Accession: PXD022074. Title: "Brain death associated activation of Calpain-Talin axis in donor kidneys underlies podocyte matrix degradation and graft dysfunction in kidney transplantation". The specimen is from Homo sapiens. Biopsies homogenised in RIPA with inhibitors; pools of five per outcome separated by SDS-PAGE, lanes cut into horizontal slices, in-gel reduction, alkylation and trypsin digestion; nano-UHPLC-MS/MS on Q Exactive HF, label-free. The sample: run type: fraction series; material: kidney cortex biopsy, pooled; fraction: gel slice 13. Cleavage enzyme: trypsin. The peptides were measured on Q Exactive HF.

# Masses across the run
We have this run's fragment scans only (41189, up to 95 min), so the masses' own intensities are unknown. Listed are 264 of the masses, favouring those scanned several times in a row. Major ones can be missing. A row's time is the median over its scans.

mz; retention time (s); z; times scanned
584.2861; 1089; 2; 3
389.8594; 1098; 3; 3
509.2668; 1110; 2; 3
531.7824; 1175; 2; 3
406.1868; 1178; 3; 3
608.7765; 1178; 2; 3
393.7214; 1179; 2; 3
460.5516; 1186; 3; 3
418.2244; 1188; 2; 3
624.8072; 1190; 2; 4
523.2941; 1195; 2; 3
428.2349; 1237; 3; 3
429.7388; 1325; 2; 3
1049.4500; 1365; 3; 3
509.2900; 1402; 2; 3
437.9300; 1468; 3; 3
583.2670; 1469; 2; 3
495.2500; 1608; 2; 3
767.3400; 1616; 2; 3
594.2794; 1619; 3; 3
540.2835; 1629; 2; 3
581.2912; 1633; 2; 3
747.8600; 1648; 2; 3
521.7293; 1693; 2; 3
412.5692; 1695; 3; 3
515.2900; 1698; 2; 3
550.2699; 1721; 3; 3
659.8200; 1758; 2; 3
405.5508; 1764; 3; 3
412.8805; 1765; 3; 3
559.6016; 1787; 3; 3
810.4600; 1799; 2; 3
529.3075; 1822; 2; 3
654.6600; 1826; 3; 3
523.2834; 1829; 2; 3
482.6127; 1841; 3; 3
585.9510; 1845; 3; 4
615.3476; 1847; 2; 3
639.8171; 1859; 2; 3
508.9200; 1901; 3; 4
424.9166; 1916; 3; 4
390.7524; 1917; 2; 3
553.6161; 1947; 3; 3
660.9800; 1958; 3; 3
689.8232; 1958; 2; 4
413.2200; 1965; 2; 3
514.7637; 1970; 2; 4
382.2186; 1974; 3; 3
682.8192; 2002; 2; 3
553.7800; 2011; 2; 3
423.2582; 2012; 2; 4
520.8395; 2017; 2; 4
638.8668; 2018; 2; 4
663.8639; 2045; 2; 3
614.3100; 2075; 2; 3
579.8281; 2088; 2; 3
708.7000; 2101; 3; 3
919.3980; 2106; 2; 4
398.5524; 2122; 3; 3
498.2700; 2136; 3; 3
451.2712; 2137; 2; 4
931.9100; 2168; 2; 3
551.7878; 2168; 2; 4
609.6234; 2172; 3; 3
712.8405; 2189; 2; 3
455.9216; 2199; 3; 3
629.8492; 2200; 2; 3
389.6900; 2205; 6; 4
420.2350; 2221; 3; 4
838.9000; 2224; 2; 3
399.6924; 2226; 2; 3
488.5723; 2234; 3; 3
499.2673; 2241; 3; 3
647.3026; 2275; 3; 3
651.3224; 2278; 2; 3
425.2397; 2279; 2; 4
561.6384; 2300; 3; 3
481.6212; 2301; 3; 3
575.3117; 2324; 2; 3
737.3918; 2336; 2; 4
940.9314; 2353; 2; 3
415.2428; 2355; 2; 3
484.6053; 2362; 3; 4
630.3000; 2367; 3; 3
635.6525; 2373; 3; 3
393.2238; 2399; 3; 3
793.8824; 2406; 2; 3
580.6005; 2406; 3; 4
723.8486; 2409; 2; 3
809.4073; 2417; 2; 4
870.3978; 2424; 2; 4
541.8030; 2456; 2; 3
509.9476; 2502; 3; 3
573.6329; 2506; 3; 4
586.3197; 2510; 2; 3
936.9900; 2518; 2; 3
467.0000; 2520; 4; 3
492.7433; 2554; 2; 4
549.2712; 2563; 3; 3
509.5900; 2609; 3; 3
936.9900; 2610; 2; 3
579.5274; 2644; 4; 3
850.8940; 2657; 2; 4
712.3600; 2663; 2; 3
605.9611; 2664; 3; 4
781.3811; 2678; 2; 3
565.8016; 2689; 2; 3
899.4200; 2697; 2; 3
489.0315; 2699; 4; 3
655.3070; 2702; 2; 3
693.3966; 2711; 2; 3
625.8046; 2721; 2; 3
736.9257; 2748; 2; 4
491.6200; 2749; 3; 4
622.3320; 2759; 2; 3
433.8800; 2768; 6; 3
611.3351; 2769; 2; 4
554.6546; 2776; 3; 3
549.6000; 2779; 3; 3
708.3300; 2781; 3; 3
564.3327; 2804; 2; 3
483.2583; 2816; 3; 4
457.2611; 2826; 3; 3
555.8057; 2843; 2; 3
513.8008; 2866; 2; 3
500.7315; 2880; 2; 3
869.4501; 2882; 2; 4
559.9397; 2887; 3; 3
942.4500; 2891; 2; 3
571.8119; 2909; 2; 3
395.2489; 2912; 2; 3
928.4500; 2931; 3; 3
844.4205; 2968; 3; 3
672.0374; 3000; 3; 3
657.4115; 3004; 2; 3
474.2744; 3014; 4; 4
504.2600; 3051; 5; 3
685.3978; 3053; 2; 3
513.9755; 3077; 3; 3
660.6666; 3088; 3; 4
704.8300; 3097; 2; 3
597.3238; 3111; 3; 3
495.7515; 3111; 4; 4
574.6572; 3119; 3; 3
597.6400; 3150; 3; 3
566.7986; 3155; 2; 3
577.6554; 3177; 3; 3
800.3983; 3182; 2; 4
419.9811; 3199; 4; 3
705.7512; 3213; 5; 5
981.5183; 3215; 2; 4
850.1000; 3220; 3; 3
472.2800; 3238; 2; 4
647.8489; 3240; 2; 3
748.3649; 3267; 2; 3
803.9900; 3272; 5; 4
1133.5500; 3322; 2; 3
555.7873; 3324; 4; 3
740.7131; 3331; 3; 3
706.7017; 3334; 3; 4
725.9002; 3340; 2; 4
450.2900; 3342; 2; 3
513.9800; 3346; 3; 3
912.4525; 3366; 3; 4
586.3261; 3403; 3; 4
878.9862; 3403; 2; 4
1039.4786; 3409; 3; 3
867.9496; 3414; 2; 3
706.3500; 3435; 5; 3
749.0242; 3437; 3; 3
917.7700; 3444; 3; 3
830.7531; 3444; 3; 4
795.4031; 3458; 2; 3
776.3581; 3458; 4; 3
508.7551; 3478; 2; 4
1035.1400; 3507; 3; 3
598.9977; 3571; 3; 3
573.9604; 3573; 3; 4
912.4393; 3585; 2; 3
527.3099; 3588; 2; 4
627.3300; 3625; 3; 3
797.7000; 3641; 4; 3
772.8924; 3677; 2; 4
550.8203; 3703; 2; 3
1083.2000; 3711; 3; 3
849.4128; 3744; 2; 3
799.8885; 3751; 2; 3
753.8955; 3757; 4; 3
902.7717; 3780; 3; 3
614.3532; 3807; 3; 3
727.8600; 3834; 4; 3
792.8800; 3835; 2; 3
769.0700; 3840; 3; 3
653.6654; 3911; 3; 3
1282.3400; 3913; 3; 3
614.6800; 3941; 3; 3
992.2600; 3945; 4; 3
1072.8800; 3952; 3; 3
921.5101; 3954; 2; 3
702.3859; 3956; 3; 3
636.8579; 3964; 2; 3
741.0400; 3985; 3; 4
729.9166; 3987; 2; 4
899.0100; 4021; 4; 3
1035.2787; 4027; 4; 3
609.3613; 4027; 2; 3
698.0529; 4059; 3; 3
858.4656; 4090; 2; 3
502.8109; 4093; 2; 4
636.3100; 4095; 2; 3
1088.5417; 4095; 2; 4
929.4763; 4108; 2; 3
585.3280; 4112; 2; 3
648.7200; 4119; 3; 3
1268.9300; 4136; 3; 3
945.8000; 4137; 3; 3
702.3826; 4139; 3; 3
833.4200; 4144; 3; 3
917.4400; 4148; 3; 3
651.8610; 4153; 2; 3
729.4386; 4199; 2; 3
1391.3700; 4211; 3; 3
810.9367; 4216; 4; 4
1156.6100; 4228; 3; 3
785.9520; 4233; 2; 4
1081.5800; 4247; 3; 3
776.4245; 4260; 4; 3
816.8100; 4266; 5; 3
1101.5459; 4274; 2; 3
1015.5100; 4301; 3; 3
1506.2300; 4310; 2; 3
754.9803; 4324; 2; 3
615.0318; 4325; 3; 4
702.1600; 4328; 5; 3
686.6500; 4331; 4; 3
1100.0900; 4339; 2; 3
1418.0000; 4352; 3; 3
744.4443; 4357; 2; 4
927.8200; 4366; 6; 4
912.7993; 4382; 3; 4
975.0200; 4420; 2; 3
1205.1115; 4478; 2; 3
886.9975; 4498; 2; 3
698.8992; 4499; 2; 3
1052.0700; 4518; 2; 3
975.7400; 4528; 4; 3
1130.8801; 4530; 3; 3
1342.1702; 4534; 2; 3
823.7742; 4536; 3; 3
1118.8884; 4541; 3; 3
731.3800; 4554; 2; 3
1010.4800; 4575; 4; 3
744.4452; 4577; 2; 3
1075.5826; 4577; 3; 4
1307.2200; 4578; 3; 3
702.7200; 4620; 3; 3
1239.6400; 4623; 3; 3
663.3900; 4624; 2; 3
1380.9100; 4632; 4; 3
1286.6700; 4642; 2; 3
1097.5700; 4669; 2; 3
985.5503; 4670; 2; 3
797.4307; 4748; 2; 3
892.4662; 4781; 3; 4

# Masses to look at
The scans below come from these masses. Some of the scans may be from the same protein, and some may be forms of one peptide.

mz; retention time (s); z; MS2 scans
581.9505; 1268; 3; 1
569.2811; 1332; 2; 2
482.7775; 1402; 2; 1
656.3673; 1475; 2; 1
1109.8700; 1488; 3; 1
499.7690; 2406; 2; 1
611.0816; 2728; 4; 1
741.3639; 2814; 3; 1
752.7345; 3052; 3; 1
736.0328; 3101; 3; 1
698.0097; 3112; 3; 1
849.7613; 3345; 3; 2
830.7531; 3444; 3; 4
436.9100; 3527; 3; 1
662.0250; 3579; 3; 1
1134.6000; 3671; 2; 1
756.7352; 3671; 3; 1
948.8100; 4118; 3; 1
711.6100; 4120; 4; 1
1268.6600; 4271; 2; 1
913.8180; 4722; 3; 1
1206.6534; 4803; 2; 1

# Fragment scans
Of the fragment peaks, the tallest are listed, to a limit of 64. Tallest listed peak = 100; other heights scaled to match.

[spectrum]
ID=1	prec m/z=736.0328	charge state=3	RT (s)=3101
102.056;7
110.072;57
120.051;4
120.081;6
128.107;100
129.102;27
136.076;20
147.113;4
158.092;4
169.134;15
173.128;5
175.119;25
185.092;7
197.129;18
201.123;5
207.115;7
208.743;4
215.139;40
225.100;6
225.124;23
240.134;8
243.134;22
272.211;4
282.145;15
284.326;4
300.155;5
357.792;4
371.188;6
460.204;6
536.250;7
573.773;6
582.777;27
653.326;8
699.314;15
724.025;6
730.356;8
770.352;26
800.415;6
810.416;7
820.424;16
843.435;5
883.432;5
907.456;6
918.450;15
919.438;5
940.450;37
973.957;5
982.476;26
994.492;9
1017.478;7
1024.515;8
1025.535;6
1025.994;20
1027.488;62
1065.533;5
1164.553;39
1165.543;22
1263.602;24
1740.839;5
Candidate peptides:
- (+42.01)-ISGASEKDIVHSGLAYTMER [90%]
Source protein: Glutamate dehydrogenase 1, mitochondrial (GLUD1, P00367)
Ion assignments: 102.056 -> imm(E), 110.072 -> imm(H), 128.107 -> a1, 136.076 -> imm(Y), 158.092 -> y1-NH3, 175.119 -> y1, 215.139 -> a2, 225.100 -> HS internal, 225.124 -> b2-H2O, 243.134 -> b2, 282.145 -> b3-H2O, 300.155 -> b3, 371.188 -> b4, 460.204 -> SEKD internal, 536.250 -> y4, 573.773 -> y10-H2O²⁺, 582.777 -> y10²⁺, 653.326 -> b13-H2O²⁺, 699.314 -> y5, 730.356 -> prec-NH3³⁺, 770.352 -> y6, 810.416 -> y14²⁺, 883.432 -> y7, 918.450 -> y16²⁺, 940.450 -> y8, 973.957 -> y18-NH3²⁺, 982.476 -> y18²⁺, 1017.478 -> y19-NH3²⁺, 1025.994 -> y19²⁺, 1027.488 -> y9, 1164.553 -> y10, 1263.602 -> y11

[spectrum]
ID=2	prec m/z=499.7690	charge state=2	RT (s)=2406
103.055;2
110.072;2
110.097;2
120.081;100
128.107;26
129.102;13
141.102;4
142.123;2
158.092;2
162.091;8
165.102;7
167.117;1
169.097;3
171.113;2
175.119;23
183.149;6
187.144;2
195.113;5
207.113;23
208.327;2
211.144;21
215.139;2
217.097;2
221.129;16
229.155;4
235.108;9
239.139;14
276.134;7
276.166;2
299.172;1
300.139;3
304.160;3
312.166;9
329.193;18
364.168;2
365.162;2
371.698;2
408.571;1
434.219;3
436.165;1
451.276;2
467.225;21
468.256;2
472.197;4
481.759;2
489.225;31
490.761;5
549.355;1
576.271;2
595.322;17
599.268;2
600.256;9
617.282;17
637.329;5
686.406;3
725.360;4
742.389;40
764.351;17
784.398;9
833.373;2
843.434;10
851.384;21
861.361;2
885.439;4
Candidate peptides:
- (+42.01)-LTFKYER [90%]
Source protein: Glutamate dehydrogenase 1, mitochondrial (GLUD1, P00367) (or a close relative)
Ion assignments: 120.081 -> imm(F), 128.107 -> a1, 158.092 -> y1-NH3, 175.119 -> y1, 229.155 -> a2, 239.139 -> b2-H2O, 304.160 -> y2, 371.698 -> y5²⁺, 467.225 -> y3, 490.761 -> prec-H2O²⁺, 595.322 -> y4, 725.360 -> y5-NH3, 742.389 -> y5, 843.434 -> y6

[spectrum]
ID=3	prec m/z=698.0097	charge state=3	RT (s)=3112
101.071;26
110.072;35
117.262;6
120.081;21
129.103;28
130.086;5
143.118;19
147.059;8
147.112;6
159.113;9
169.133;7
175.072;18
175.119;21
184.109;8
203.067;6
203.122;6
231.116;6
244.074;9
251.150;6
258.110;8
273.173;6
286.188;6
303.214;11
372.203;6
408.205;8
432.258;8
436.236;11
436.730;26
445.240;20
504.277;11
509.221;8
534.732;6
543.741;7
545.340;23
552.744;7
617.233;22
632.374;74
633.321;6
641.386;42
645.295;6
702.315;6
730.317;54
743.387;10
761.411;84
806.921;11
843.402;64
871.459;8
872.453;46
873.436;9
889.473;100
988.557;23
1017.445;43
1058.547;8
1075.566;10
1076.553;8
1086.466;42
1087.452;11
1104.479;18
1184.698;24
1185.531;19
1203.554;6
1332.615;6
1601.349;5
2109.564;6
Candidate peptides: no confident match

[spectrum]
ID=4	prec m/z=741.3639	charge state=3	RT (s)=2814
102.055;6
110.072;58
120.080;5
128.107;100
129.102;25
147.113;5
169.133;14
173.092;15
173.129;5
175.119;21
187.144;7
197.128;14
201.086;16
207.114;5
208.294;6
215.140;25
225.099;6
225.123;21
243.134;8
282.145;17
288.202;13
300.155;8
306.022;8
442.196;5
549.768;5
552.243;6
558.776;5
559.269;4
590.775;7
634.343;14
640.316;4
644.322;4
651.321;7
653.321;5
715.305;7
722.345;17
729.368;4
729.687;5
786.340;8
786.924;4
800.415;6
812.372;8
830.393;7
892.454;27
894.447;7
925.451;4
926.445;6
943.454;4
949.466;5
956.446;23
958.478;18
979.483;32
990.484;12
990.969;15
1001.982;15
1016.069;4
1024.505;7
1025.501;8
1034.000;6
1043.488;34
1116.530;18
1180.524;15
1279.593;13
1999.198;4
Relative to scan 1, this peptide measures about 15.99 Da heavier. The peaks in common include scan 1's b2, b3 and y1. Shifted by that mass: scan 1's y4 to 552.243, y5 to 715.305, y6 to 786.340, y8 to 956.446, y9 to 1043.488.
Candidate peptides:
- (+42.01)-ISGASEKDIVHSGLAYTM(+15.99)ER [90%]
Source protein: Glutamate dehydrogenase 1, mitochondrial (GLUD1, P00367)
Ion assignments: 102.055 -> imm(E), 110.072 -> imm(H), 128.107 -> a1, 175.119 -> y1, 215.140 -> a2, 225.099 -> HS internal, 225.123 -> b2-H2O, 243.134 -> b2, 282.145 -> b3-H2O, 300.155 -> b3, 552.243 -> y4, 558.776 -> y10-CH4SO²⁺, 590.775 -> y10²⁺, 640.316 -> y11²⁺, 653.321 -> b13-H2O²⁺, 715.305 -> y5, 722.345 -> y6-CH4SO, 786.340 -> y6, 812.372 -> b8-H2O, 830.393 -> b8, 892.454 -> y8-CH4SO, 894.447 -> y16-CH4SO²⁺, 925.451 -> b9-H2O, 926.445 -> y16²⁺, 956.446 -> y8, 958.478 -> y18-CH4SO²⁺, 979.483 -> y9-CH4SO, 990.484 -> y18²⁺, 1024.505 -> b19²⁺, 1025.501 -> b10-NH3, 1034.000 -> y19²⁺, 1043.488 -> y9, 1180.524 -> y10, 1279.593 -> y11

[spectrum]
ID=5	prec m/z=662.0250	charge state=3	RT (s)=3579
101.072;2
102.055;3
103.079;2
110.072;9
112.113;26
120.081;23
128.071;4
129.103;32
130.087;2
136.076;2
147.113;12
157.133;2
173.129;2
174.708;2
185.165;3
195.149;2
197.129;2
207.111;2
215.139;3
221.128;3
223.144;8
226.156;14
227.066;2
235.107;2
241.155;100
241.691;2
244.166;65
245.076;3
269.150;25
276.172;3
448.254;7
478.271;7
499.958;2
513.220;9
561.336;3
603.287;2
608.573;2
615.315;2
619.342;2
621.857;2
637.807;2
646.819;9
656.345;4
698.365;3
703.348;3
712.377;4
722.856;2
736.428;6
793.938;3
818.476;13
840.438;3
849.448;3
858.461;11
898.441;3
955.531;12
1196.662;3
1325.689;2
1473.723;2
Candidate peptides:
- (+26.02)-ELEDFKLQHGSILGFPK [90%]
Source protein: Glutamate dehydrogenase 1, mitochondrial (GLUD1, P00367) (or a close relative)
Ion assignments: 101.072 -> imm(Q), 102.055 -> imm(E), 110.072 -> imm(H), 120.081 -> imm(F), 128.071 -> a1, 129.103 -> y1-H2O, 130.087 -> y1-NH3, 147.113 -> y1, 226.156 -> y2-H2O, 227.066 -> ED-H2O internal, 241.155 -> a2, 244.166 -> y2, 245.076 -> ED internal, 269.150 -> b2, 276.172 -> FK internal, 448.254 -> y4, 478.271 -> y9²⁺, 513.220 -> b4, 561.336 -> y5, 646.819 -> b11-H2O²⁺, 656.345 -> prec-NH3³⁺, 703.348 -> b12-H2O²⁺, 736.428 -> y13²⁺, 793.938 -> y14²⁺, 818.476 -> y8, 849.448 -> y15-H2O²⁺, 858.461 -> y15²⁺, 955.531 -> y9, 1196.662 -> y11

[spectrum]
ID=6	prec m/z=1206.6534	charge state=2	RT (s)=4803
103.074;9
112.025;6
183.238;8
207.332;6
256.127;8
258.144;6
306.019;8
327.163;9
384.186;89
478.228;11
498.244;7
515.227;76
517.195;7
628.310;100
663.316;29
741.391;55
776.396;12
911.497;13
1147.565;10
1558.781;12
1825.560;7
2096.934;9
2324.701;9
Candidate peptides:
- (+42.01)-AAAAGMLLLGLLQAGGSVLGQAMEK [90%]
Source protein: Lanosterol 14-alpha demethylase (CYP51A1, Q16850)
Ion assignments: 256.127 -> b3, 258.144 -> y2-H2O, 327.163 -> b4, 384.186 -> b5, 478.228 -> y4, 515.227 -> b6, 628.310 -> b7, 663.316 -> y6, 741.391 -> b8, 776.396 -> y7, 911.497 -> b10, 1147.565 -> y12

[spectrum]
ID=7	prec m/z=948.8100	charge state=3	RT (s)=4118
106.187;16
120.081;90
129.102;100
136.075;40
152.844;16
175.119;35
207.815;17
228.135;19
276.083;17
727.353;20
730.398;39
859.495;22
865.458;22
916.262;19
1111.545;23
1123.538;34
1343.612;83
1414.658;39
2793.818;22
Candidate peptides:
- FKDLNLAGTAEVGLAGYFMDHTVAFR as its M+1 isotope [45%]
- FKDLN(+0.98)LAGTAEVGLAGYFMDHTVAFR [15%]
A deamidated peptide is hard to tell from a heavier isotope of the unmodified one.
Source protein: Serine--tRNA ligase, mitochondrial (SARS2, Q9NP81), if the peptide is right
Ion assignments (first sequence): 120.081 -> imm(F), 136.075 -> imm(Y), 175.119 -> y1, 228.135 -> LN internal, 730.398 -> y6, 1123.538 -> y9, 1343.612 -> y11, 1414.658 -> y12

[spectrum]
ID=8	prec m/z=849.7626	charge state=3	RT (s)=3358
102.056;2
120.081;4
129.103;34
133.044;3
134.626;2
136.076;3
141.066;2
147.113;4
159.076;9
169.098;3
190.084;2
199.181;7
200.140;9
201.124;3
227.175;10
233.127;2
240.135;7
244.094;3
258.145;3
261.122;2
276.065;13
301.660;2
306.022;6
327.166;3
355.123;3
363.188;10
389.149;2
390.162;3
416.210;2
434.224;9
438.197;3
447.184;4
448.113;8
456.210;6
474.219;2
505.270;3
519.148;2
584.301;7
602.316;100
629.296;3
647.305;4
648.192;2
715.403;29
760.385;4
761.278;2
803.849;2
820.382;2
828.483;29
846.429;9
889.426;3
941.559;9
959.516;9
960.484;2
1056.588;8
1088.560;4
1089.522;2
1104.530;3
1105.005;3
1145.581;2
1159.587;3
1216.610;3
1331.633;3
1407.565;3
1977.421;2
Candidate peptides:
- AKPYEGSILEAD(+57.02)C(+57.02)DILIPAASEK [65%]
- AKPYEGSILE(+57.02)ADC(+57.02)DILIPAASEK [10%]
These differ only in where the modification sits.
Source protein: Glutamate dehydrogenase 1, mitochondrial (GLUD1, P00367), if the peptide is right
Ion assignments (first sequence): 102.056 -> imm(E), 129.103 -> y1-H2O, 133.044 -> imm(C(cam)), 136.076 -> imm(Y), 141.066 -> AS-H2O internal, 147.113 -> y1, 159.076 -> AS internal, 169.098 -> PA internal, 199.181 -> IL-CO internal, 200.140 -> b2, 201.124 -> SI internal, 227.175 -> IL internal, 233.127 -> PY-CO internal, 240.135 -> PAA internal, 244.094 -> AD(+57.02) internal, 258.145 -> y2-H2O, 261.122 -> PY internal, 276.065 -> C(+57.02)D internal, 301.660 -> y6²⁺, 327.166 -> PAAS internal, 363.188 -> y3, 389.149 -> C(+57.02)DI internal, 390.162 -> PYE internal, 416.210 -> y4-H2O, 434.224 -> y4, 447.184 -> PYEG internal, 448.113 -> D(+57.02)C(+57.02)D internal, 456.210 -> PAASE internal, 505.270 -> y5, 519.148 -> AD(+57.02)C(+57.02)D internal, 584.301 -> y6-H2O, 602.316 -> y6, 629.296 -> b6-NH3, 647.305 -> PYEGSI internal, 715.403 -> y7, 803.849 -> b14²⁺, 828.483 -> y8, 846.429 -> b8, 941.559 -> y9, 959.516 -> b9, 1056.588 -> y10, 1088.560 -> b10, 1159.587 -> b11, 1216.610 -> y11, 1331.633 -> b12

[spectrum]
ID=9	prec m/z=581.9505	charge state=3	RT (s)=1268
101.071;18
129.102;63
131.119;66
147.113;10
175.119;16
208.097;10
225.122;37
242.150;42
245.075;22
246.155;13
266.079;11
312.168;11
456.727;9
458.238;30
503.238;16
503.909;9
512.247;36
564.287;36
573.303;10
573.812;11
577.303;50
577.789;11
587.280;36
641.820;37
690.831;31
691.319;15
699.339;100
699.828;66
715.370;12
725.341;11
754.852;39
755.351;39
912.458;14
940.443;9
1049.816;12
Candidate peptides: none found

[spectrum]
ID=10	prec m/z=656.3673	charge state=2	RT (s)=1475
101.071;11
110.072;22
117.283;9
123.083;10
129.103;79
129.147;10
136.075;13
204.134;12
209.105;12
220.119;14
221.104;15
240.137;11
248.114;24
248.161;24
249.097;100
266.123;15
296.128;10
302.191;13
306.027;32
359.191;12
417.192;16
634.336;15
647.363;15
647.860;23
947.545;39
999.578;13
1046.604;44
Candidate peptides:
- QHVSIIEKETK [90%]
Source protein: Lanosterol 14-alpha demethylase (CYP51A1, Q16850)
Ion assignments: 101.071 -> a1, 110.072 -> imm(H), 129.103 -> y1-H2O, 248.114 -> b2-H2O, 248.161 -> y2, 249.097 -> b2-NH3, 266.123 -> b2, 359.191 -> y3-H2O, 634.336 -> y5, 647.363 -> prec-H2O²⁺, 647.860 -> prec-NH3²⁺, 947.545 -> y8, 1046.604 -> y9

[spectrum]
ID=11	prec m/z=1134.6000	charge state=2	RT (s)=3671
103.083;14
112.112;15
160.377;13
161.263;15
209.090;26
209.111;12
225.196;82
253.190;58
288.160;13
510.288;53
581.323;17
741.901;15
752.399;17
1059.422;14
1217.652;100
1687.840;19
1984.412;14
Candidate peptides:
- (+26.02)-IIAEGANGPTTPEADKIFLER [40%]
Source protein: Glutamate dehydrogenase 1, mitochondrial (GLUD1, P00367) (or a close relative), if the peptide is right
Ion assignments: 112.112 -> a1, 225.196 -> a2, 253.190 -> b2, 510.288 -> b5, 581.323 -> b6, 752.399 -> b8, 1217.652 -> y10, 1687.840 -> y15

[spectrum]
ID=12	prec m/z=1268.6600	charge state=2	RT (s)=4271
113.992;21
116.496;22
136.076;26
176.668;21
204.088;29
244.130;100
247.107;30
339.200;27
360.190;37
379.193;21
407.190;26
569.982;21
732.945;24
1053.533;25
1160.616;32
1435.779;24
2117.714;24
Candidate peptides:
- TAAYVNAIEKVFKVYNEAGVTFT as its M+1 isotope [50%]
- TAAYVNAIEKVFKVYN(+0.98)EAGVTFT [10%]
A deamidated peptide is hard to tell from a heavier isotope of the unmodified one.
Source protein: Glutamate dehydrogenase 1, mitochondrial (GLUD1, P00367), if the peptide is right
Ion assignments (first sequence): 136.076 -> imm(Y), 244.130 -> b3, 407.190 -> b4, 1160.616 -> b11, 1435.779 -> b13

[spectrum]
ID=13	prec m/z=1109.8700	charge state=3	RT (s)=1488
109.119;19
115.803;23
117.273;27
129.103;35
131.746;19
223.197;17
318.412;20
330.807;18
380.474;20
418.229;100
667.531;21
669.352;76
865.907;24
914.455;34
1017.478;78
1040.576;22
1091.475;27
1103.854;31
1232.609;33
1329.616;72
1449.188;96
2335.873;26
Candidate peptides:
- KTEAPAAPAAQETKSDGAPASDSKPGSSEAAPSSK as its M+1 isotope [60%]
Source protein: Brain acid soluble protein 1 (BASP1, P80723), if the peptide is right
Ion assignments: 129.103 -> y1-H2O, 418.229 -> y4, 669.352 -> b7, 865.907 -> y19²⁺, 1017.478 -> y11, 1103.854 -> prec-NH3³⁺, 1232.609 -> y13, 1329.616 -> y28²⁺, 1449.188 -> y31²⁺

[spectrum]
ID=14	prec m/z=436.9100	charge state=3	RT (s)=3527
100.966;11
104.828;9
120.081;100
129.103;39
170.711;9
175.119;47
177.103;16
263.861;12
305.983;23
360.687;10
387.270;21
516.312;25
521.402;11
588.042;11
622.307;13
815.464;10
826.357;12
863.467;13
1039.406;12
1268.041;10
Candidate peptides: no reliable match

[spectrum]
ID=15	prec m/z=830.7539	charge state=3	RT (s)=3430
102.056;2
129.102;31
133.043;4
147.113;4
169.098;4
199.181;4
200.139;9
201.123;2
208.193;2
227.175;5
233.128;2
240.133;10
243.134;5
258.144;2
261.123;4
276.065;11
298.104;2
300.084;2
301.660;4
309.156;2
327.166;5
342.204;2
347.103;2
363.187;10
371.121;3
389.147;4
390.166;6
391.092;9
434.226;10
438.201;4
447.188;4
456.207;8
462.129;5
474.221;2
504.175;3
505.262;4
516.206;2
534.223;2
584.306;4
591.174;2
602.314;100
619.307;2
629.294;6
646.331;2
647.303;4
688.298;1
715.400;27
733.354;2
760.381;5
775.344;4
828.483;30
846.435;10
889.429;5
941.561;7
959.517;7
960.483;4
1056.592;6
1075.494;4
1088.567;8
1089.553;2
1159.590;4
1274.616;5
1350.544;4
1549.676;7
Candidate peptides:
- AKPYEGSILEADC(+57.02)DILIPAASEK [99%]
Source protein: Glutamate dehydrogenase 1, mitochondrial (GLUD1, P00367)
Ion assignments: 102.056 -> imm(E), 129.102 -> y1-H2O, 133.043 -> imm(C(cam)), 147.113 -> y1, 169.098 -> PA internal, 199.181 -> IL-CO internal, 200.139 -> b2, 201.123 -> SI internal, 227.175 -> IL internal, 233.128 -> PY-CO internal, 240.133 -> PAA internal, 243.134 -> LE internal, 258.144 -> y2-H2O, 261.123 -> PY internal, 276.065 -> DC(+57.02) internal, 301.660 -> y6²⁺, 327.166 -> PAAS internal, 342.204 -> DIL internal, 347.103 -> ADC(+57.02) internal, 363.187 -> y3, 389.147 -> C(+57.02)DI internal, 390.166 -> PYE internal, 391.092 -> DC(+57.02)D internal, 434.226 -> y4, 447.188 -> PYEG internal, 456.207 -> PAASE internal, 462.129 -> ADC(+57.02)D internal, 504.175 -> DC(+57.02)DI internal, 505.262 -> y5, 534.223 -> PYEGS internal, 584.306 -> y6-H2O, 602.314 -> y6, 629.294 -> b6-NH3, 647.303 -> PYEGSI internal, 715.400 -> y7, 733.354 -> b7, 775.344 -> b14²⁺, 828.483 -> y8, 846.435 -> b8, 941.561 -> y9, 959.517 -> b9, 1056.592 -> y10, 1088.567 -> b10, 1159.590 -> b11, 1274.616 -> b12, 1549.676 -> b14

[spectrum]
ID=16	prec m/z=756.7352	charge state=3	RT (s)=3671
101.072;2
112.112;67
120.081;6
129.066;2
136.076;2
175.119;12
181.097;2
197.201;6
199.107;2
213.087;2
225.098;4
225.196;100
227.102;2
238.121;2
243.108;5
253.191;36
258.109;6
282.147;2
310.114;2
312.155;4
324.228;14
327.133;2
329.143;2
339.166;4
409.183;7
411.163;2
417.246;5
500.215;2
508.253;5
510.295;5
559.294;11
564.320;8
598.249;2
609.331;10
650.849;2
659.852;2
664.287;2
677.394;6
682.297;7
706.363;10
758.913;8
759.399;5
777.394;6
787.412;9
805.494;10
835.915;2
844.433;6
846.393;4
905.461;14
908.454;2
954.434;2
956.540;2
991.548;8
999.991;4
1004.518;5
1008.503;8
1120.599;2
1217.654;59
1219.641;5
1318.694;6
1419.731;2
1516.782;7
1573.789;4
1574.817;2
Candidate peptides:
- (+26.02)-IIAEGANGPTTPEADKIFLER [85%]
Source protein: Glutamate dehydrogenase 1, mitochondrial (GLUD1, P00367) (or a close relative)
Ion assignments: 101.072 -> GA-CO internal, 112.112 -> a1, 120.081 -> imm(F), 129.066 -> GA internal, 175.119 -> y1, 181.097 -> PT-H2O internal, 199.107 -> PT internal, 225.196 -> a2, 227.102 -> PE internal, 243.108 -> GAN internal, 253.191 -> b2, 258.109 -> AEG internal, 324.228 -> b3, 329.143 -> AEGA internal, 417.246 -> y3, 510.295 -> b5, 564.320 -> y4, 609.331 -> y10²⁺, 650.849 -> y11-H2O²⁺, 659.852 -> y11²⁺, 677.394 -> y5, 758.913 -> y13²⁺, 787.412 -> y14²⁺, 805.494 -> y6, 835.915 -> y15-NH3²⁺, 844.433 -> y15²⁺, 908.454 -> y17²⁺, 991.548 -> y8, 999.991 -> y19-NH3²⁺, 1008.503 -> y19²⁺, 1120.599 -> y9, 1217.654 -> y10, 1318.694 -> y11, 1419.731 -> y12, 1516.782 -> y13, 1573.789 -> b16-H2O

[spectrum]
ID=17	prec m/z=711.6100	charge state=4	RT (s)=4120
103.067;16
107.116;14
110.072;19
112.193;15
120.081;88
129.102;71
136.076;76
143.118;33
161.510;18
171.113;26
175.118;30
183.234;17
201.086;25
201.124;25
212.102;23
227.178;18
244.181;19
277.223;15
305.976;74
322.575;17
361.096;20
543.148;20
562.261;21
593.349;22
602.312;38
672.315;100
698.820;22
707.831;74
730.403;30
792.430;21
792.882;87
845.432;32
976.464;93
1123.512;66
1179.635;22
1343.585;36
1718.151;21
Candidate peptides:
- FKDLNLAGTAEVGLAGYFMDHTVAFR [90%]
Source protein: Serine--tRNA ligase, mitochondrial (SARS2, Q9NP81)
Ion assignments: 110.072 -> imm(H), 120.081 -> imm(F), 136.076 -> imm(Y), 143.118 -> GL-CO internal, 171.113 -> GL internal, 175.118 -> y1, 201.086 -> AE internal, 201.124 -> TV internal, 562.261 -> y9²⁺, 593.349 -> y5, 672.315 -> y11²⁺, 698.820 -> y12-H2O²⁺, 707.831 -> y12²⁺, 730.403 -> y6, 792.882 -> y14²⁺, 845.432 -> y7, 976.464 -> y8

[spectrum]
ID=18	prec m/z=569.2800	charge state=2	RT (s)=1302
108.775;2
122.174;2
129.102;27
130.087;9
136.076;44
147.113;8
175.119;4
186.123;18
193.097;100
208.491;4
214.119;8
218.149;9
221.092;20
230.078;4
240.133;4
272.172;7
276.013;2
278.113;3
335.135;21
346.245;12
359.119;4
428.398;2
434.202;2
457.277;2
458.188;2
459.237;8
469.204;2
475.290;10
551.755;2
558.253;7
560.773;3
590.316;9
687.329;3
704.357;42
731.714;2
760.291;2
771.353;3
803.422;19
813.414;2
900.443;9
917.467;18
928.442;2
Candidate peptides:
- GYNVNDEKAK [99%]
Source protein: Brain acid soluble protein 1 (BASP1, P80723)
Ion assignments: 129.102 -> y1-H2O, 130.087 -> y1-NH3, 136.076 -> imm(Y), 147.113 -> y1, 186.123 -> NV-CO internal, 193.097 -> a2, 214.119 -> NV internal, 218.149 -> y2, 221.092 -> b2, 230.078 -> ND internal, 278.113 -> YN internal, 335.135 -> b3, 346.245 -> y3, 359.119 -> NDE internal, 434.202 -> b4, 457.277 -> y4-H2O, 458.188 -> VNDE internal, 459.237 -> y8²⁺, 475.290 -> y4, 560.773 -> prec-NH3²⁺, 590.316 -> y5, 687.329 -> y6-NH3, 704.357 -> y6, 803.422 -> y7, 900.443 -> y8-NH3, 917.467 -> y8

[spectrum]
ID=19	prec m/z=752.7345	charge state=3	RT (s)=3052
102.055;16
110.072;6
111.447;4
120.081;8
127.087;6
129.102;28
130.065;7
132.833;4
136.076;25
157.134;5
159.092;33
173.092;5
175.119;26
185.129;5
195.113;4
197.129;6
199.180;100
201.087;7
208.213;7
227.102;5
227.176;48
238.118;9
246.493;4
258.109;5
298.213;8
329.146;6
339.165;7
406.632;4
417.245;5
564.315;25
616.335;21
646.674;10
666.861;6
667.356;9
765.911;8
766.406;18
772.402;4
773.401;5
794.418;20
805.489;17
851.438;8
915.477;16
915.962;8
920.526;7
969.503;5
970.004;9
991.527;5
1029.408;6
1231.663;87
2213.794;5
Against scan 16, the neutral mass is about 12.00 Da lighter. Recurring here: that scan's y1, y3, y4 and y6.
Candidate peptides:
- IIAEGANGPTTPE(+14.02)ADKIFLER [80%]
- IIAEGANGPTTPEAD(+14.02)KIFLER [5%]
These differ only in where the modification sits.
Source protein: Glutamate dehydrogenase 1, mitochondrial (GLUD1, P00367) (or a close relative)
Ion assignments (first sequence): 102.055 -> imm(E), 120.081 -> imm(F), 157.134 -> IA-CO internal, 173.092 -> AE-CO internal, 175.119 -> y1, 185.129 -> IA internal, 199.180 -> a2, 201.087 -> AE internal, 227.176 -> b2, 258.109 -> AEG internal, 298.213 -> b3, 329.146 -> AEGA internal, 417.245 -> y3, 564.315 -> y4, 616.335 -> y10²⁺, 666.861 -> y11²⁺, 765.911 -> y13²⁺, 794.418 -> y14²⁺, 805.489 -> y6, 851.438 -> y15²⁺, 915.477 -> y17²⁺, 920.526 -> y7, 1231.663 -> y10

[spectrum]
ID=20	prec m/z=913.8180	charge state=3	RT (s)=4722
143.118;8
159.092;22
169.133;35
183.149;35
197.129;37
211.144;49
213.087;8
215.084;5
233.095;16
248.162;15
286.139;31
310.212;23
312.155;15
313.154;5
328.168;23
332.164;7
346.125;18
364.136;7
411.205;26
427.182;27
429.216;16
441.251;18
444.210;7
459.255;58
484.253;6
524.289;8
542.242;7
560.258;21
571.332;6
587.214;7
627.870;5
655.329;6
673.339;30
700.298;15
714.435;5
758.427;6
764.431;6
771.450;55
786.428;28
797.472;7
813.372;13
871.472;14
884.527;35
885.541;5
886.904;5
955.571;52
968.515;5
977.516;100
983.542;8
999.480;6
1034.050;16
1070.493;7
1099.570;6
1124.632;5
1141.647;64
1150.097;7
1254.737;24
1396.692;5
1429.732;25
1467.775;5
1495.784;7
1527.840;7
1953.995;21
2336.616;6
Candidate peptides:
- LPVMTMIPDVDC(+57.02)LLWAIGRVPNTK [99%]
Source protein: Glutathione reductase, mitochondrial (GSR, P00390)
Ion assignments: 159.092 -> imm(W), 169.133 -> PV-CO internal, 183.149 -> a2, 197.129 -> PV internal, 211.144 -> b2, 213.087 -> PD internal, 215.084 -> MT-H2O internal, 233.095 -> MT internal, 248.162 -> y2, 310.212 -> b3, 312.155 -> PDV internal, 328.168 -> PVM internal, 332.164 -> VMT internal, 346.125 -> MTM-H2O internal, 364.136 -> MTM internal, 427.182 -> PDVD internal, 429.216 -> PVMT internal, 441.251 -> b4, 459.255 -> y4, 524.289 -> b5-H2O, 560.258 -> PVMTM internal, 571.332 -> y10²⁺, 587.214 -> PDVDC(+57.02) internal, 627.870 -> y11²⁺, 655.329 -> b6-H2O, 673.339 -> b6, 700.298 -> PDVDC(+57.02)L internal, 714.435 -> y6, 758.427 -> a7, 764.431 -> y13²⁺, 771.450 -> y7, 786.428 -> b7, 871.472 -> y15²⁺, 884.527 -> y8, 955.571 -> y9, 968.515 -> y17-H2O²⁺, 977.516 -> y17²⁺, 1034.050 -> y18²⁺, 1099.570 -> y19²⁺, 1124.632 -> y10-NH3, 1141.647 -> y10, 1150.097 -> y20²⁺, 1254.737 -> y11, 1527.840 -> y13, 1953.995 -> y17

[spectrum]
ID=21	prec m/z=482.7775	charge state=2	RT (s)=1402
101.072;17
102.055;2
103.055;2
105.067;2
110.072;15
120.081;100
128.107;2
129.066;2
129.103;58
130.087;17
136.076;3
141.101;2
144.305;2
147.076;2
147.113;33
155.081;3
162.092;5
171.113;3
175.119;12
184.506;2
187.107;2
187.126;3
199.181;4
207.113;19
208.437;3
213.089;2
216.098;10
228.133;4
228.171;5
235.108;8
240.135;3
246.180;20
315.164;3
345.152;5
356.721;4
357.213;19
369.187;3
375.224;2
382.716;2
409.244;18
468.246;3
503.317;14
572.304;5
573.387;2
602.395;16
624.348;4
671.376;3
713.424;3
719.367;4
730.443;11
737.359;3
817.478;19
Candidate peptides:
- FSQVKEVK [99%]
Source protein: Glutathione reductase, mitochondrial (GSR, P00390)
Ion assignments: 101.072 -> imm(Q), 102.055 -> imm(E), 120.081 -> imm(F), 129.103 -> y1-H2O, 130.087 -> y1-NH3, 147.113 -> y1, 207.113 -> a2, 216.098 -> SQ internal, 228.133 -> QV internal, 228.171 -> y2-H2O, 235.108 -> b2, 246.180 -> y2, 315.164 -> SQV internal, 345.152 -> b3-H2O, 356.721 -> y6-H2O²⁺, 357.213 -> y3-H2O, 375.224 -> y3, 409.244 -> y7²⁺, 503.317 -> y4, 602.395 -> y5, 713.424 -> y6-NH3, 719.367 -> b6, 730.443 -> y6, 817.478 -> y7

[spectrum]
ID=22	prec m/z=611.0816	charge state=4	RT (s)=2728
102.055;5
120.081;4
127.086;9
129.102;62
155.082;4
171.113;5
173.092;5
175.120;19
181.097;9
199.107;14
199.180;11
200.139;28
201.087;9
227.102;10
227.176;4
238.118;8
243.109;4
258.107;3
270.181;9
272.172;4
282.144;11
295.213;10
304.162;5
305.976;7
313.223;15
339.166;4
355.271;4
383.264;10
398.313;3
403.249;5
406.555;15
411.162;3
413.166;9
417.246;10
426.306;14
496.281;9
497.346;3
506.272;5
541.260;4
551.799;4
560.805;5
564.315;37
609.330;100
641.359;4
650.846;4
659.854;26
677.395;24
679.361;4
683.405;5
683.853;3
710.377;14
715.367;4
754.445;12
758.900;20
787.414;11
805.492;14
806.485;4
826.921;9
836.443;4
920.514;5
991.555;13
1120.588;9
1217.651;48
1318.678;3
Against scan 16, this peptide measures about 173.11 Da heavier. Recurring here: scan 16's y6, y8, y9, y10, y10²⁺, y11²⁺, y13²⁺ and y14²⁺. Moved by the same mass: that scan's b2 to 426.306 (b4 here), b3 to 497.346 (b5 here), b5 to 683.405 (b7 here).
Candidate peptides:
- AKIIAEGANGPTTPEADKIFLER [99%]
Source protein: Glutamate dehydrogenase 1, mitochondrial (GLUD1, P00367) (or a close relative)
Ion assignments: 102.055 -> imm(E), 120.081 -> imm(F), 127.086 -> GP-CO internal, 155.082 -> GP internal, 171.113 -> PT-CO internal, 173.092 -> AE-CO internal, 175.120 -> y1, 181.097 -> PT-H2O internal, 199.107 -> PT internal, 199.180 -> II-CO internal, 200.139 -> b2, 201.087 -> AE internal, 227.102 -> PE internal, 227.176 -> II internal, 243.109 -> GAN internal, 258.107 -> AEG internal, 295.213 -> b3-H2O, 304.162 -> y2, 313.223 -> b3, 355.271 -> KII internal, 398.313 -> a4, 403.249 -> y6²⁺, 406.555 -> y10³⁺, 413.166 -> PEAD internal, 417.246 -> y3, 426.306 -> b4, 496.281 -> y8²⁺, 497.346 -> b5, 506.272 -> y13³⁺, 541.260 -> PEADK internal, 551.799 -> y9-H2O²⁺, 560.805 -> y9²⁺, 564.315 -> y4, 609.330 -> y10²⁺, 650.846 -> y11-H2O²⁺, 659.854 -> y11²⁺, 677.395 -> y5, 683.405 -> b7, 710.377 -> y12²⁺, 754.445 -> b8, 758.900 -> y13²⁺, 787.414 -> y14²⁺, 805.492 -> y6, 920.514 -> y7, 991.555 -> y8, 1120.588 -> y9, 1217.651 -> y10

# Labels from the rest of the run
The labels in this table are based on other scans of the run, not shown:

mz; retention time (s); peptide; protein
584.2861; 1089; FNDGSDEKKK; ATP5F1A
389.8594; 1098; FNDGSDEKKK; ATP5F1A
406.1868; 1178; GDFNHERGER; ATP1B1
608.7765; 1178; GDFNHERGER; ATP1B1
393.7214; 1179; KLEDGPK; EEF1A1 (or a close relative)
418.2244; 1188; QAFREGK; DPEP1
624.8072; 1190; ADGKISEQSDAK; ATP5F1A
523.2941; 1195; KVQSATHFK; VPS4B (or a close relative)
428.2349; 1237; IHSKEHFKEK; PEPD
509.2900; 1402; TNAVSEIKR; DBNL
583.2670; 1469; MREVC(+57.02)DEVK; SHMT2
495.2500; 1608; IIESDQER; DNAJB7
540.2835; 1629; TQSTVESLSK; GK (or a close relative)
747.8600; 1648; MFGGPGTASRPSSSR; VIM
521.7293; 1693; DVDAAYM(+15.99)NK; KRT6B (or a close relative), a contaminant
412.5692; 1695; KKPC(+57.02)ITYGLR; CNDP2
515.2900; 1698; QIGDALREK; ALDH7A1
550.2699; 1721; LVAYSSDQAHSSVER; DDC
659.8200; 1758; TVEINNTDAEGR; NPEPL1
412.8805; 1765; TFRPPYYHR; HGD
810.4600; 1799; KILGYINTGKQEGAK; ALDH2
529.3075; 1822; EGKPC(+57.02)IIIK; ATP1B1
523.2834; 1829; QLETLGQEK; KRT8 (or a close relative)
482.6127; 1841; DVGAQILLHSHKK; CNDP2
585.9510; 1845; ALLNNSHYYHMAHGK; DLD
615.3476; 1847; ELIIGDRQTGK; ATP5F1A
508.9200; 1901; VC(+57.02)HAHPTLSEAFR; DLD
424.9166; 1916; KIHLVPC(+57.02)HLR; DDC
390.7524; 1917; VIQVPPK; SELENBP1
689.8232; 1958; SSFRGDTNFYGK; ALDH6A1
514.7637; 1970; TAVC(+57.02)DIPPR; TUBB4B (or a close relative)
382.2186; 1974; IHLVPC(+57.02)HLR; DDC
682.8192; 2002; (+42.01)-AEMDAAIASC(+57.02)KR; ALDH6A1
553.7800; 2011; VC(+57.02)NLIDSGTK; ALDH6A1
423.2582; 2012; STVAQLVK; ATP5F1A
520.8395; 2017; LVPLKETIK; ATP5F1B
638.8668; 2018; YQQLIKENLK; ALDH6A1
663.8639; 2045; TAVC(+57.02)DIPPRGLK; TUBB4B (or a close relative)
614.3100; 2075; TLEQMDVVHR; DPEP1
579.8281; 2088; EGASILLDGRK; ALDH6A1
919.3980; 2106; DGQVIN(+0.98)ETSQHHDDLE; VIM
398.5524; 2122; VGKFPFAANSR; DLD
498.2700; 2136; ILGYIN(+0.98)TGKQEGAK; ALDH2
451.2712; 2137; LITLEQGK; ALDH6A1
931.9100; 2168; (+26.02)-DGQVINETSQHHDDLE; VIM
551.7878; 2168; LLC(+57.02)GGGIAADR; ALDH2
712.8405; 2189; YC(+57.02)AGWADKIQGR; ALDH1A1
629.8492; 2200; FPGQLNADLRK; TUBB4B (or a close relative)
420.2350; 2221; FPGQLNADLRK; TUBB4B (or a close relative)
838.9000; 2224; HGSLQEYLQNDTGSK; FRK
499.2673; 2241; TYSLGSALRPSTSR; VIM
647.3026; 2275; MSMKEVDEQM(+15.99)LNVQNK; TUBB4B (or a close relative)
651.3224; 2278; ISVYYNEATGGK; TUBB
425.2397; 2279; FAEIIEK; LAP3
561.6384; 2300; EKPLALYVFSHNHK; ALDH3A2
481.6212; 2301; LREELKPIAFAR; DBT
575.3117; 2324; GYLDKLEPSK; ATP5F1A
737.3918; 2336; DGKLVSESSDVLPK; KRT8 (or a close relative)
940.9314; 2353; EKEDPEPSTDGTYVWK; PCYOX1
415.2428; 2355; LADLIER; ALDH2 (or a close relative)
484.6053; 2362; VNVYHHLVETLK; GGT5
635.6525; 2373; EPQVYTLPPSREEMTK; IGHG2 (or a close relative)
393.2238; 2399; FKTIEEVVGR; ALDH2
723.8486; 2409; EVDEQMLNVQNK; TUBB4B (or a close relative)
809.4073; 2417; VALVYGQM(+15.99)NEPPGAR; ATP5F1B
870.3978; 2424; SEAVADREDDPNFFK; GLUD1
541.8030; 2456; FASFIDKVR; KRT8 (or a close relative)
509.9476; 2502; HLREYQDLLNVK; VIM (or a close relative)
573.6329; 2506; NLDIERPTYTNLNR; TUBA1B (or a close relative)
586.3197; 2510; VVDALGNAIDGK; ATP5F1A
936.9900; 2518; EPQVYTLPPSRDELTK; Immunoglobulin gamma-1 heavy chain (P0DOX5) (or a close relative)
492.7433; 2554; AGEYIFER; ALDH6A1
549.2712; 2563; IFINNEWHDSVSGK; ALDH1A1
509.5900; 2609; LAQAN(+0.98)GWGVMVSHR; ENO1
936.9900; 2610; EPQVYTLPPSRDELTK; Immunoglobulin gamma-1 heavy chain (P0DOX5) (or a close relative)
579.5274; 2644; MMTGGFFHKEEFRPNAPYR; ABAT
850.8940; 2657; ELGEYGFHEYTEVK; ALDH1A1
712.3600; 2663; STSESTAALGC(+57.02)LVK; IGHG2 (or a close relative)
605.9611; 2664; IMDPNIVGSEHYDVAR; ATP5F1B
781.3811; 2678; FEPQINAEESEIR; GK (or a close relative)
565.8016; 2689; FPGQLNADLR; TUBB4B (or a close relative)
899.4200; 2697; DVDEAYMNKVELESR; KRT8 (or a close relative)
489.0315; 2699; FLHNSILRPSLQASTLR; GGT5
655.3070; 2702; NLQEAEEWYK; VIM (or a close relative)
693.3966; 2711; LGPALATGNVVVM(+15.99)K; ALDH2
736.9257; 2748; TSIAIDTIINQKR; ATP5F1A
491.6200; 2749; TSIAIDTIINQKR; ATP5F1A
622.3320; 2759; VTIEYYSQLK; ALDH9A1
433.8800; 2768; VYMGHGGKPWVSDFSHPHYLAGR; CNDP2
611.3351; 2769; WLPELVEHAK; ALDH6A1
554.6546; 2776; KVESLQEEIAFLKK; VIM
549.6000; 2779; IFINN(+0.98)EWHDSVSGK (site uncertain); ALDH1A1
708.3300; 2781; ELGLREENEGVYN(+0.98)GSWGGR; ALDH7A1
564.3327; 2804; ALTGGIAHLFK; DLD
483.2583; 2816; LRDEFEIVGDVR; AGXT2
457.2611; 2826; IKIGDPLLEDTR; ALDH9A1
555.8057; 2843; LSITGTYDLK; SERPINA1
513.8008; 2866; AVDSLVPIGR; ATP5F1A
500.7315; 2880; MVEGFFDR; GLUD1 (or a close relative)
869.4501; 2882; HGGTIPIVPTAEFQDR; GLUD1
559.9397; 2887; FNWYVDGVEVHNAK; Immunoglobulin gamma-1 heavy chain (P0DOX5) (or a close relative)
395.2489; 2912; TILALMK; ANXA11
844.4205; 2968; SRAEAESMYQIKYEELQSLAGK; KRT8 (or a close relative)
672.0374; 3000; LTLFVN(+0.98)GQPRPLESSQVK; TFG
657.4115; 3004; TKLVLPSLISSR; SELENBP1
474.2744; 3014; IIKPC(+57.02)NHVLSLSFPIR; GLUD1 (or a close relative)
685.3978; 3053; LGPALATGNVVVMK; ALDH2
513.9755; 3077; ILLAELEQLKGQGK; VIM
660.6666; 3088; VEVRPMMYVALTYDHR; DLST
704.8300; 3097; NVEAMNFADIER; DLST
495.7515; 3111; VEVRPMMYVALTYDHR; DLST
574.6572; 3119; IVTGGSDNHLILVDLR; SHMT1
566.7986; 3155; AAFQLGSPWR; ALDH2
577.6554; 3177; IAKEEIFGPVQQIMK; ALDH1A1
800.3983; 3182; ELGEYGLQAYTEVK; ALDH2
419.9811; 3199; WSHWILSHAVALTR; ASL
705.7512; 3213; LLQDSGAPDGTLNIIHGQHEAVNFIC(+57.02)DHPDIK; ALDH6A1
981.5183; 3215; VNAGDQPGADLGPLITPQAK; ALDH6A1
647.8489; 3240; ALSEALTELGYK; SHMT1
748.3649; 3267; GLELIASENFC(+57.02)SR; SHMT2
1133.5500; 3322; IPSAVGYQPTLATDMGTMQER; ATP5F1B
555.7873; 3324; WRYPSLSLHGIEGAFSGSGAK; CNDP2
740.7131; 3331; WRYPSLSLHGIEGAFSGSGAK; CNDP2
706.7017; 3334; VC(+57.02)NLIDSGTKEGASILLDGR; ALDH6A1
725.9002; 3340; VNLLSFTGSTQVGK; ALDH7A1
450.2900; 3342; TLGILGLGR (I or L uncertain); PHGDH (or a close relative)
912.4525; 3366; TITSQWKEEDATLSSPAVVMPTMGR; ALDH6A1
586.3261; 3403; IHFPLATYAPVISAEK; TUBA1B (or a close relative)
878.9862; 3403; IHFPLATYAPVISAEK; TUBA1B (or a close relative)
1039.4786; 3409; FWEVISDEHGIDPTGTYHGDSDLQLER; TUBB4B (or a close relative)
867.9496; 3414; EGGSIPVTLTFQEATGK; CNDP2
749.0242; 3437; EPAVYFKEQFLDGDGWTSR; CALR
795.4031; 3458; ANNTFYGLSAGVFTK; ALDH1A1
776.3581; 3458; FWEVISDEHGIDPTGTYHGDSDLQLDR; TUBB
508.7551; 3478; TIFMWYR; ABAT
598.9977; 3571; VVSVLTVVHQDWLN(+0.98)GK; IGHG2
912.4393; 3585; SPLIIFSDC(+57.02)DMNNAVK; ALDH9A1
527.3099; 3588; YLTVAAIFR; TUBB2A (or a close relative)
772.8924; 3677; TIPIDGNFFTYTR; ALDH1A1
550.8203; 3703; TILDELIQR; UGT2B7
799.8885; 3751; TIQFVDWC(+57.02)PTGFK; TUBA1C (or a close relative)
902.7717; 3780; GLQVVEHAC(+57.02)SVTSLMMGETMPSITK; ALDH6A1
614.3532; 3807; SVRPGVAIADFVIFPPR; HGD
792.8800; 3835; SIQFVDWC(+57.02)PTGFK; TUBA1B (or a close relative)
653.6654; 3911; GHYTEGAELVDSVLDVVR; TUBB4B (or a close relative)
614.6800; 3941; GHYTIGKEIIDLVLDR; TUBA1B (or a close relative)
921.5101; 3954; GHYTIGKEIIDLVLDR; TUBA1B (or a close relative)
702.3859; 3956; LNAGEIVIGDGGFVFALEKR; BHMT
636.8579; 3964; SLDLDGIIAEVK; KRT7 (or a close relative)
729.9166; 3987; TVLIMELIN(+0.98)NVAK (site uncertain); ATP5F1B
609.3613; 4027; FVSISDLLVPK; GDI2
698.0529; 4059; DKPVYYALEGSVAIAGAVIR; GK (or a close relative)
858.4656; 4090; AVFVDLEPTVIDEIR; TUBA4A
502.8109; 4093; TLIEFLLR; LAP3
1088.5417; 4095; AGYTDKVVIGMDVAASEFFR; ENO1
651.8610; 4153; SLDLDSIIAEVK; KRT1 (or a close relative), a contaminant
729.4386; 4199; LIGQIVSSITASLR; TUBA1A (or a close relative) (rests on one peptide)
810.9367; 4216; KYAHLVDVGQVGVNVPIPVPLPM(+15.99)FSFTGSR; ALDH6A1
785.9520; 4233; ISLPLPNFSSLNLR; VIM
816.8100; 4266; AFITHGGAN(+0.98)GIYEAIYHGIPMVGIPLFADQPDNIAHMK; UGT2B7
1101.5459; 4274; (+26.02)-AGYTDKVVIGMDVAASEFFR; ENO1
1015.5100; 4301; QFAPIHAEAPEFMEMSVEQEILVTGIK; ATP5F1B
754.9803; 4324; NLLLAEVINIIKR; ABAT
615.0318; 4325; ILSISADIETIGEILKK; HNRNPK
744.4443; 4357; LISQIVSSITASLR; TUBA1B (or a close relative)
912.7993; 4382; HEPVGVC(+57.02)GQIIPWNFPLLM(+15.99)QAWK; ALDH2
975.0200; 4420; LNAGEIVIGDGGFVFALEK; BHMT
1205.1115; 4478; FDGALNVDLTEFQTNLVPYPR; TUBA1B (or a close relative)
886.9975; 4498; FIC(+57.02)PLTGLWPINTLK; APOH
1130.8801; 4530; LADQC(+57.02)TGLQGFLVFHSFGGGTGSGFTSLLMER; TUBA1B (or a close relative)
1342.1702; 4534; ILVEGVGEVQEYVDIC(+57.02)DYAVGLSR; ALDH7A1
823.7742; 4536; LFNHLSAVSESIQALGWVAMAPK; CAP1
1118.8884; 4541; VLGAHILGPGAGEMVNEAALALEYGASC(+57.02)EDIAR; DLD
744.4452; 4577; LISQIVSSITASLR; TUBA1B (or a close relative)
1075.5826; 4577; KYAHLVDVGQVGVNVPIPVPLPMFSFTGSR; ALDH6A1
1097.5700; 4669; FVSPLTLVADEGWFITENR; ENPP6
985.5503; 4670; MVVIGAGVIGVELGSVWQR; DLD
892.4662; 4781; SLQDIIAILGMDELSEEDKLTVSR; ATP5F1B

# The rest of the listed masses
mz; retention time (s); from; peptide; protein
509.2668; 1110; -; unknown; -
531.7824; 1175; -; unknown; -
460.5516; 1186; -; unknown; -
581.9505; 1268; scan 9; unknown; -
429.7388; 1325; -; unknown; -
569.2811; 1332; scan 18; GYNVNDEKAK; BASP1
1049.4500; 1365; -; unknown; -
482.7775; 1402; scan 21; FSQVKEVK; GSR
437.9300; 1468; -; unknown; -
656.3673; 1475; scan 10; QHVSIIEKETK; CYP51A1
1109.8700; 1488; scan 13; KTEAPAAPAAQETKSDGAPASDSKPGSSEAAPSSK as its M+1 isotope (uncertain); BASP1, if the peptide is right
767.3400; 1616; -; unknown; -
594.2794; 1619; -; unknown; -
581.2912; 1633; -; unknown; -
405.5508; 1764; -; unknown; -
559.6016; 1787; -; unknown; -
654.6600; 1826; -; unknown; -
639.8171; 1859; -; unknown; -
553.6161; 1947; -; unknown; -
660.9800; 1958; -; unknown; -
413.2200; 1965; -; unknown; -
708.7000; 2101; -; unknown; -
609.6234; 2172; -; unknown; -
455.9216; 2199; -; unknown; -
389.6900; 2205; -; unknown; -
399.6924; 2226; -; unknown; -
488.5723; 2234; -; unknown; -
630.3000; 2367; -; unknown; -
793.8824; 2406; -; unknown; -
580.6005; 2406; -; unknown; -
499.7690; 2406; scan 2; (+42.01)-LTFKYER; GLUD1 (or a close relative)
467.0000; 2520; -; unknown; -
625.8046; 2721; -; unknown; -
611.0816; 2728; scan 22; AKIIAEGANGPTTPEADKIFLER; GLUD1 (or a close relative)
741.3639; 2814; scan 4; (+42.01)-ISGASEKDIVHSGLAYTM(+15.99)ER; GLUD1
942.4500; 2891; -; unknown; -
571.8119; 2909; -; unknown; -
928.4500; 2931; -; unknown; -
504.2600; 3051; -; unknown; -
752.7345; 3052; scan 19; IIAEGANGPTTPE(+14.02)ADKIFLER (site uncertain); GLUD1 (or a close relative)
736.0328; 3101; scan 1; (+42.01)-ISGASEKDIVHSGLAYTMER; GLUD1
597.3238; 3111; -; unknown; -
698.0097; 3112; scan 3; unknown; -
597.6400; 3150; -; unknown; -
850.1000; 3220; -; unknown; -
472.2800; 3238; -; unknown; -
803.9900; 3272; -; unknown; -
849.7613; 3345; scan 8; AKPYEGSILEAD(+57.02)C(+57.02)DILIPAASEK (uncertain); GLUD1, if the peptide is right
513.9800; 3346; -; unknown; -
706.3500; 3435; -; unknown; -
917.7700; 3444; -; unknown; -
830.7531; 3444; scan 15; AKPYEGSILEADC(+57.02)DILIPAASEK; GLUD1
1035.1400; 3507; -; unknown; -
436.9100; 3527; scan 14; unknown; -
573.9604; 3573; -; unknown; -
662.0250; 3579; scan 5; (+26.02)-ELEDFKLQHGSILGFPK; GLUD1 (or a close relative)
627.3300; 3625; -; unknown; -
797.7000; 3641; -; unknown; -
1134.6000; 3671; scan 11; (+26.02)-IIAEGANGPTTPEADKIFLER (only a guess); GLUD1 (or a close relative), if the peptide is right
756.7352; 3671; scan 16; (+26.02)-IIAEGANGPTTPEADKIFLER; GLUD1 (or a close relative)
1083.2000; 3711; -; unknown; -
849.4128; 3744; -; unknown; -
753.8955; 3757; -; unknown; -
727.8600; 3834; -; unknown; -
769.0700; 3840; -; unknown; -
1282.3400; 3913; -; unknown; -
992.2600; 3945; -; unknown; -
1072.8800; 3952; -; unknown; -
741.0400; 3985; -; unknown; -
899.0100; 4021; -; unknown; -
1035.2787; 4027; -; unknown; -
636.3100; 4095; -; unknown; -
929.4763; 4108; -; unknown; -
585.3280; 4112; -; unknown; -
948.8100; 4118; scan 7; FKDLNLAGTAEVGLAGYFMDHTVAFR as its M+1 isotope (only a guess); SARS2, if the peptide is right
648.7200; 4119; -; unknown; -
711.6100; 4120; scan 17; FKDLNLAGTAEVGLAGYFMDHTVAFR; SARS2
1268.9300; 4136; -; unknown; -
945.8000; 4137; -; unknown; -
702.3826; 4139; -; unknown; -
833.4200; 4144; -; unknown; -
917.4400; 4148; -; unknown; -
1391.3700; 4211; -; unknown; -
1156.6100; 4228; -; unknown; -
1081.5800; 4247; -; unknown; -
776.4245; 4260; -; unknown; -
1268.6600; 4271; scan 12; TAAYVNAIEKVFKVYNEAGVTFT as its M+1 isotope (uncertain); GLUD1, if the peptide is right
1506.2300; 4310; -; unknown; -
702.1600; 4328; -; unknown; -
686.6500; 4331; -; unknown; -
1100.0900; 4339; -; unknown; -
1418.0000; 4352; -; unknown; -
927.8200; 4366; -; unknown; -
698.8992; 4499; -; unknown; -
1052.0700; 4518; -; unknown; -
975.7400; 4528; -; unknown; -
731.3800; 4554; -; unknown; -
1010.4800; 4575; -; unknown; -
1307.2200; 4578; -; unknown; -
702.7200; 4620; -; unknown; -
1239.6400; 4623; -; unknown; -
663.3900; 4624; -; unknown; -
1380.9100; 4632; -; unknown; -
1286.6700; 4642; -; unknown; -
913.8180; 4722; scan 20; LPVMTMIPDVDC(+57.02)LLWAIGRVPNTK; GSR
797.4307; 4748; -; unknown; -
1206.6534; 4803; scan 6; (+42.01)-AAAAGMLLLGLLQAGGSVLGQAMEK; CYP51A1

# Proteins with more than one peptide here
- Scans 1, 2, 4, 5, 15, 16, 19 and 22: 6 peptides of Glutamate dehydrogenase 1, mitochondrial (GLUD1, P00367). These scans cover residues 347-386, 398-420, 454-460 and 497-516 of its 558 residues. 4 of the peptides could also come from a close relative. Scans 8, 11 and 12 may belong here too.
- Scans 6 and 10: 2 peptides of Lanosterol 14-alpha demethylase (CYP51A1, Q16850). These scans cover residues 2-26 and 176-186 of its 509 residues.
- Scans 20 and 21: 2 peptides of Glutathione reductase, mitochondrial (GSR, P00390). These scans cover residues 292-299 and 317-340 of its 522 residues.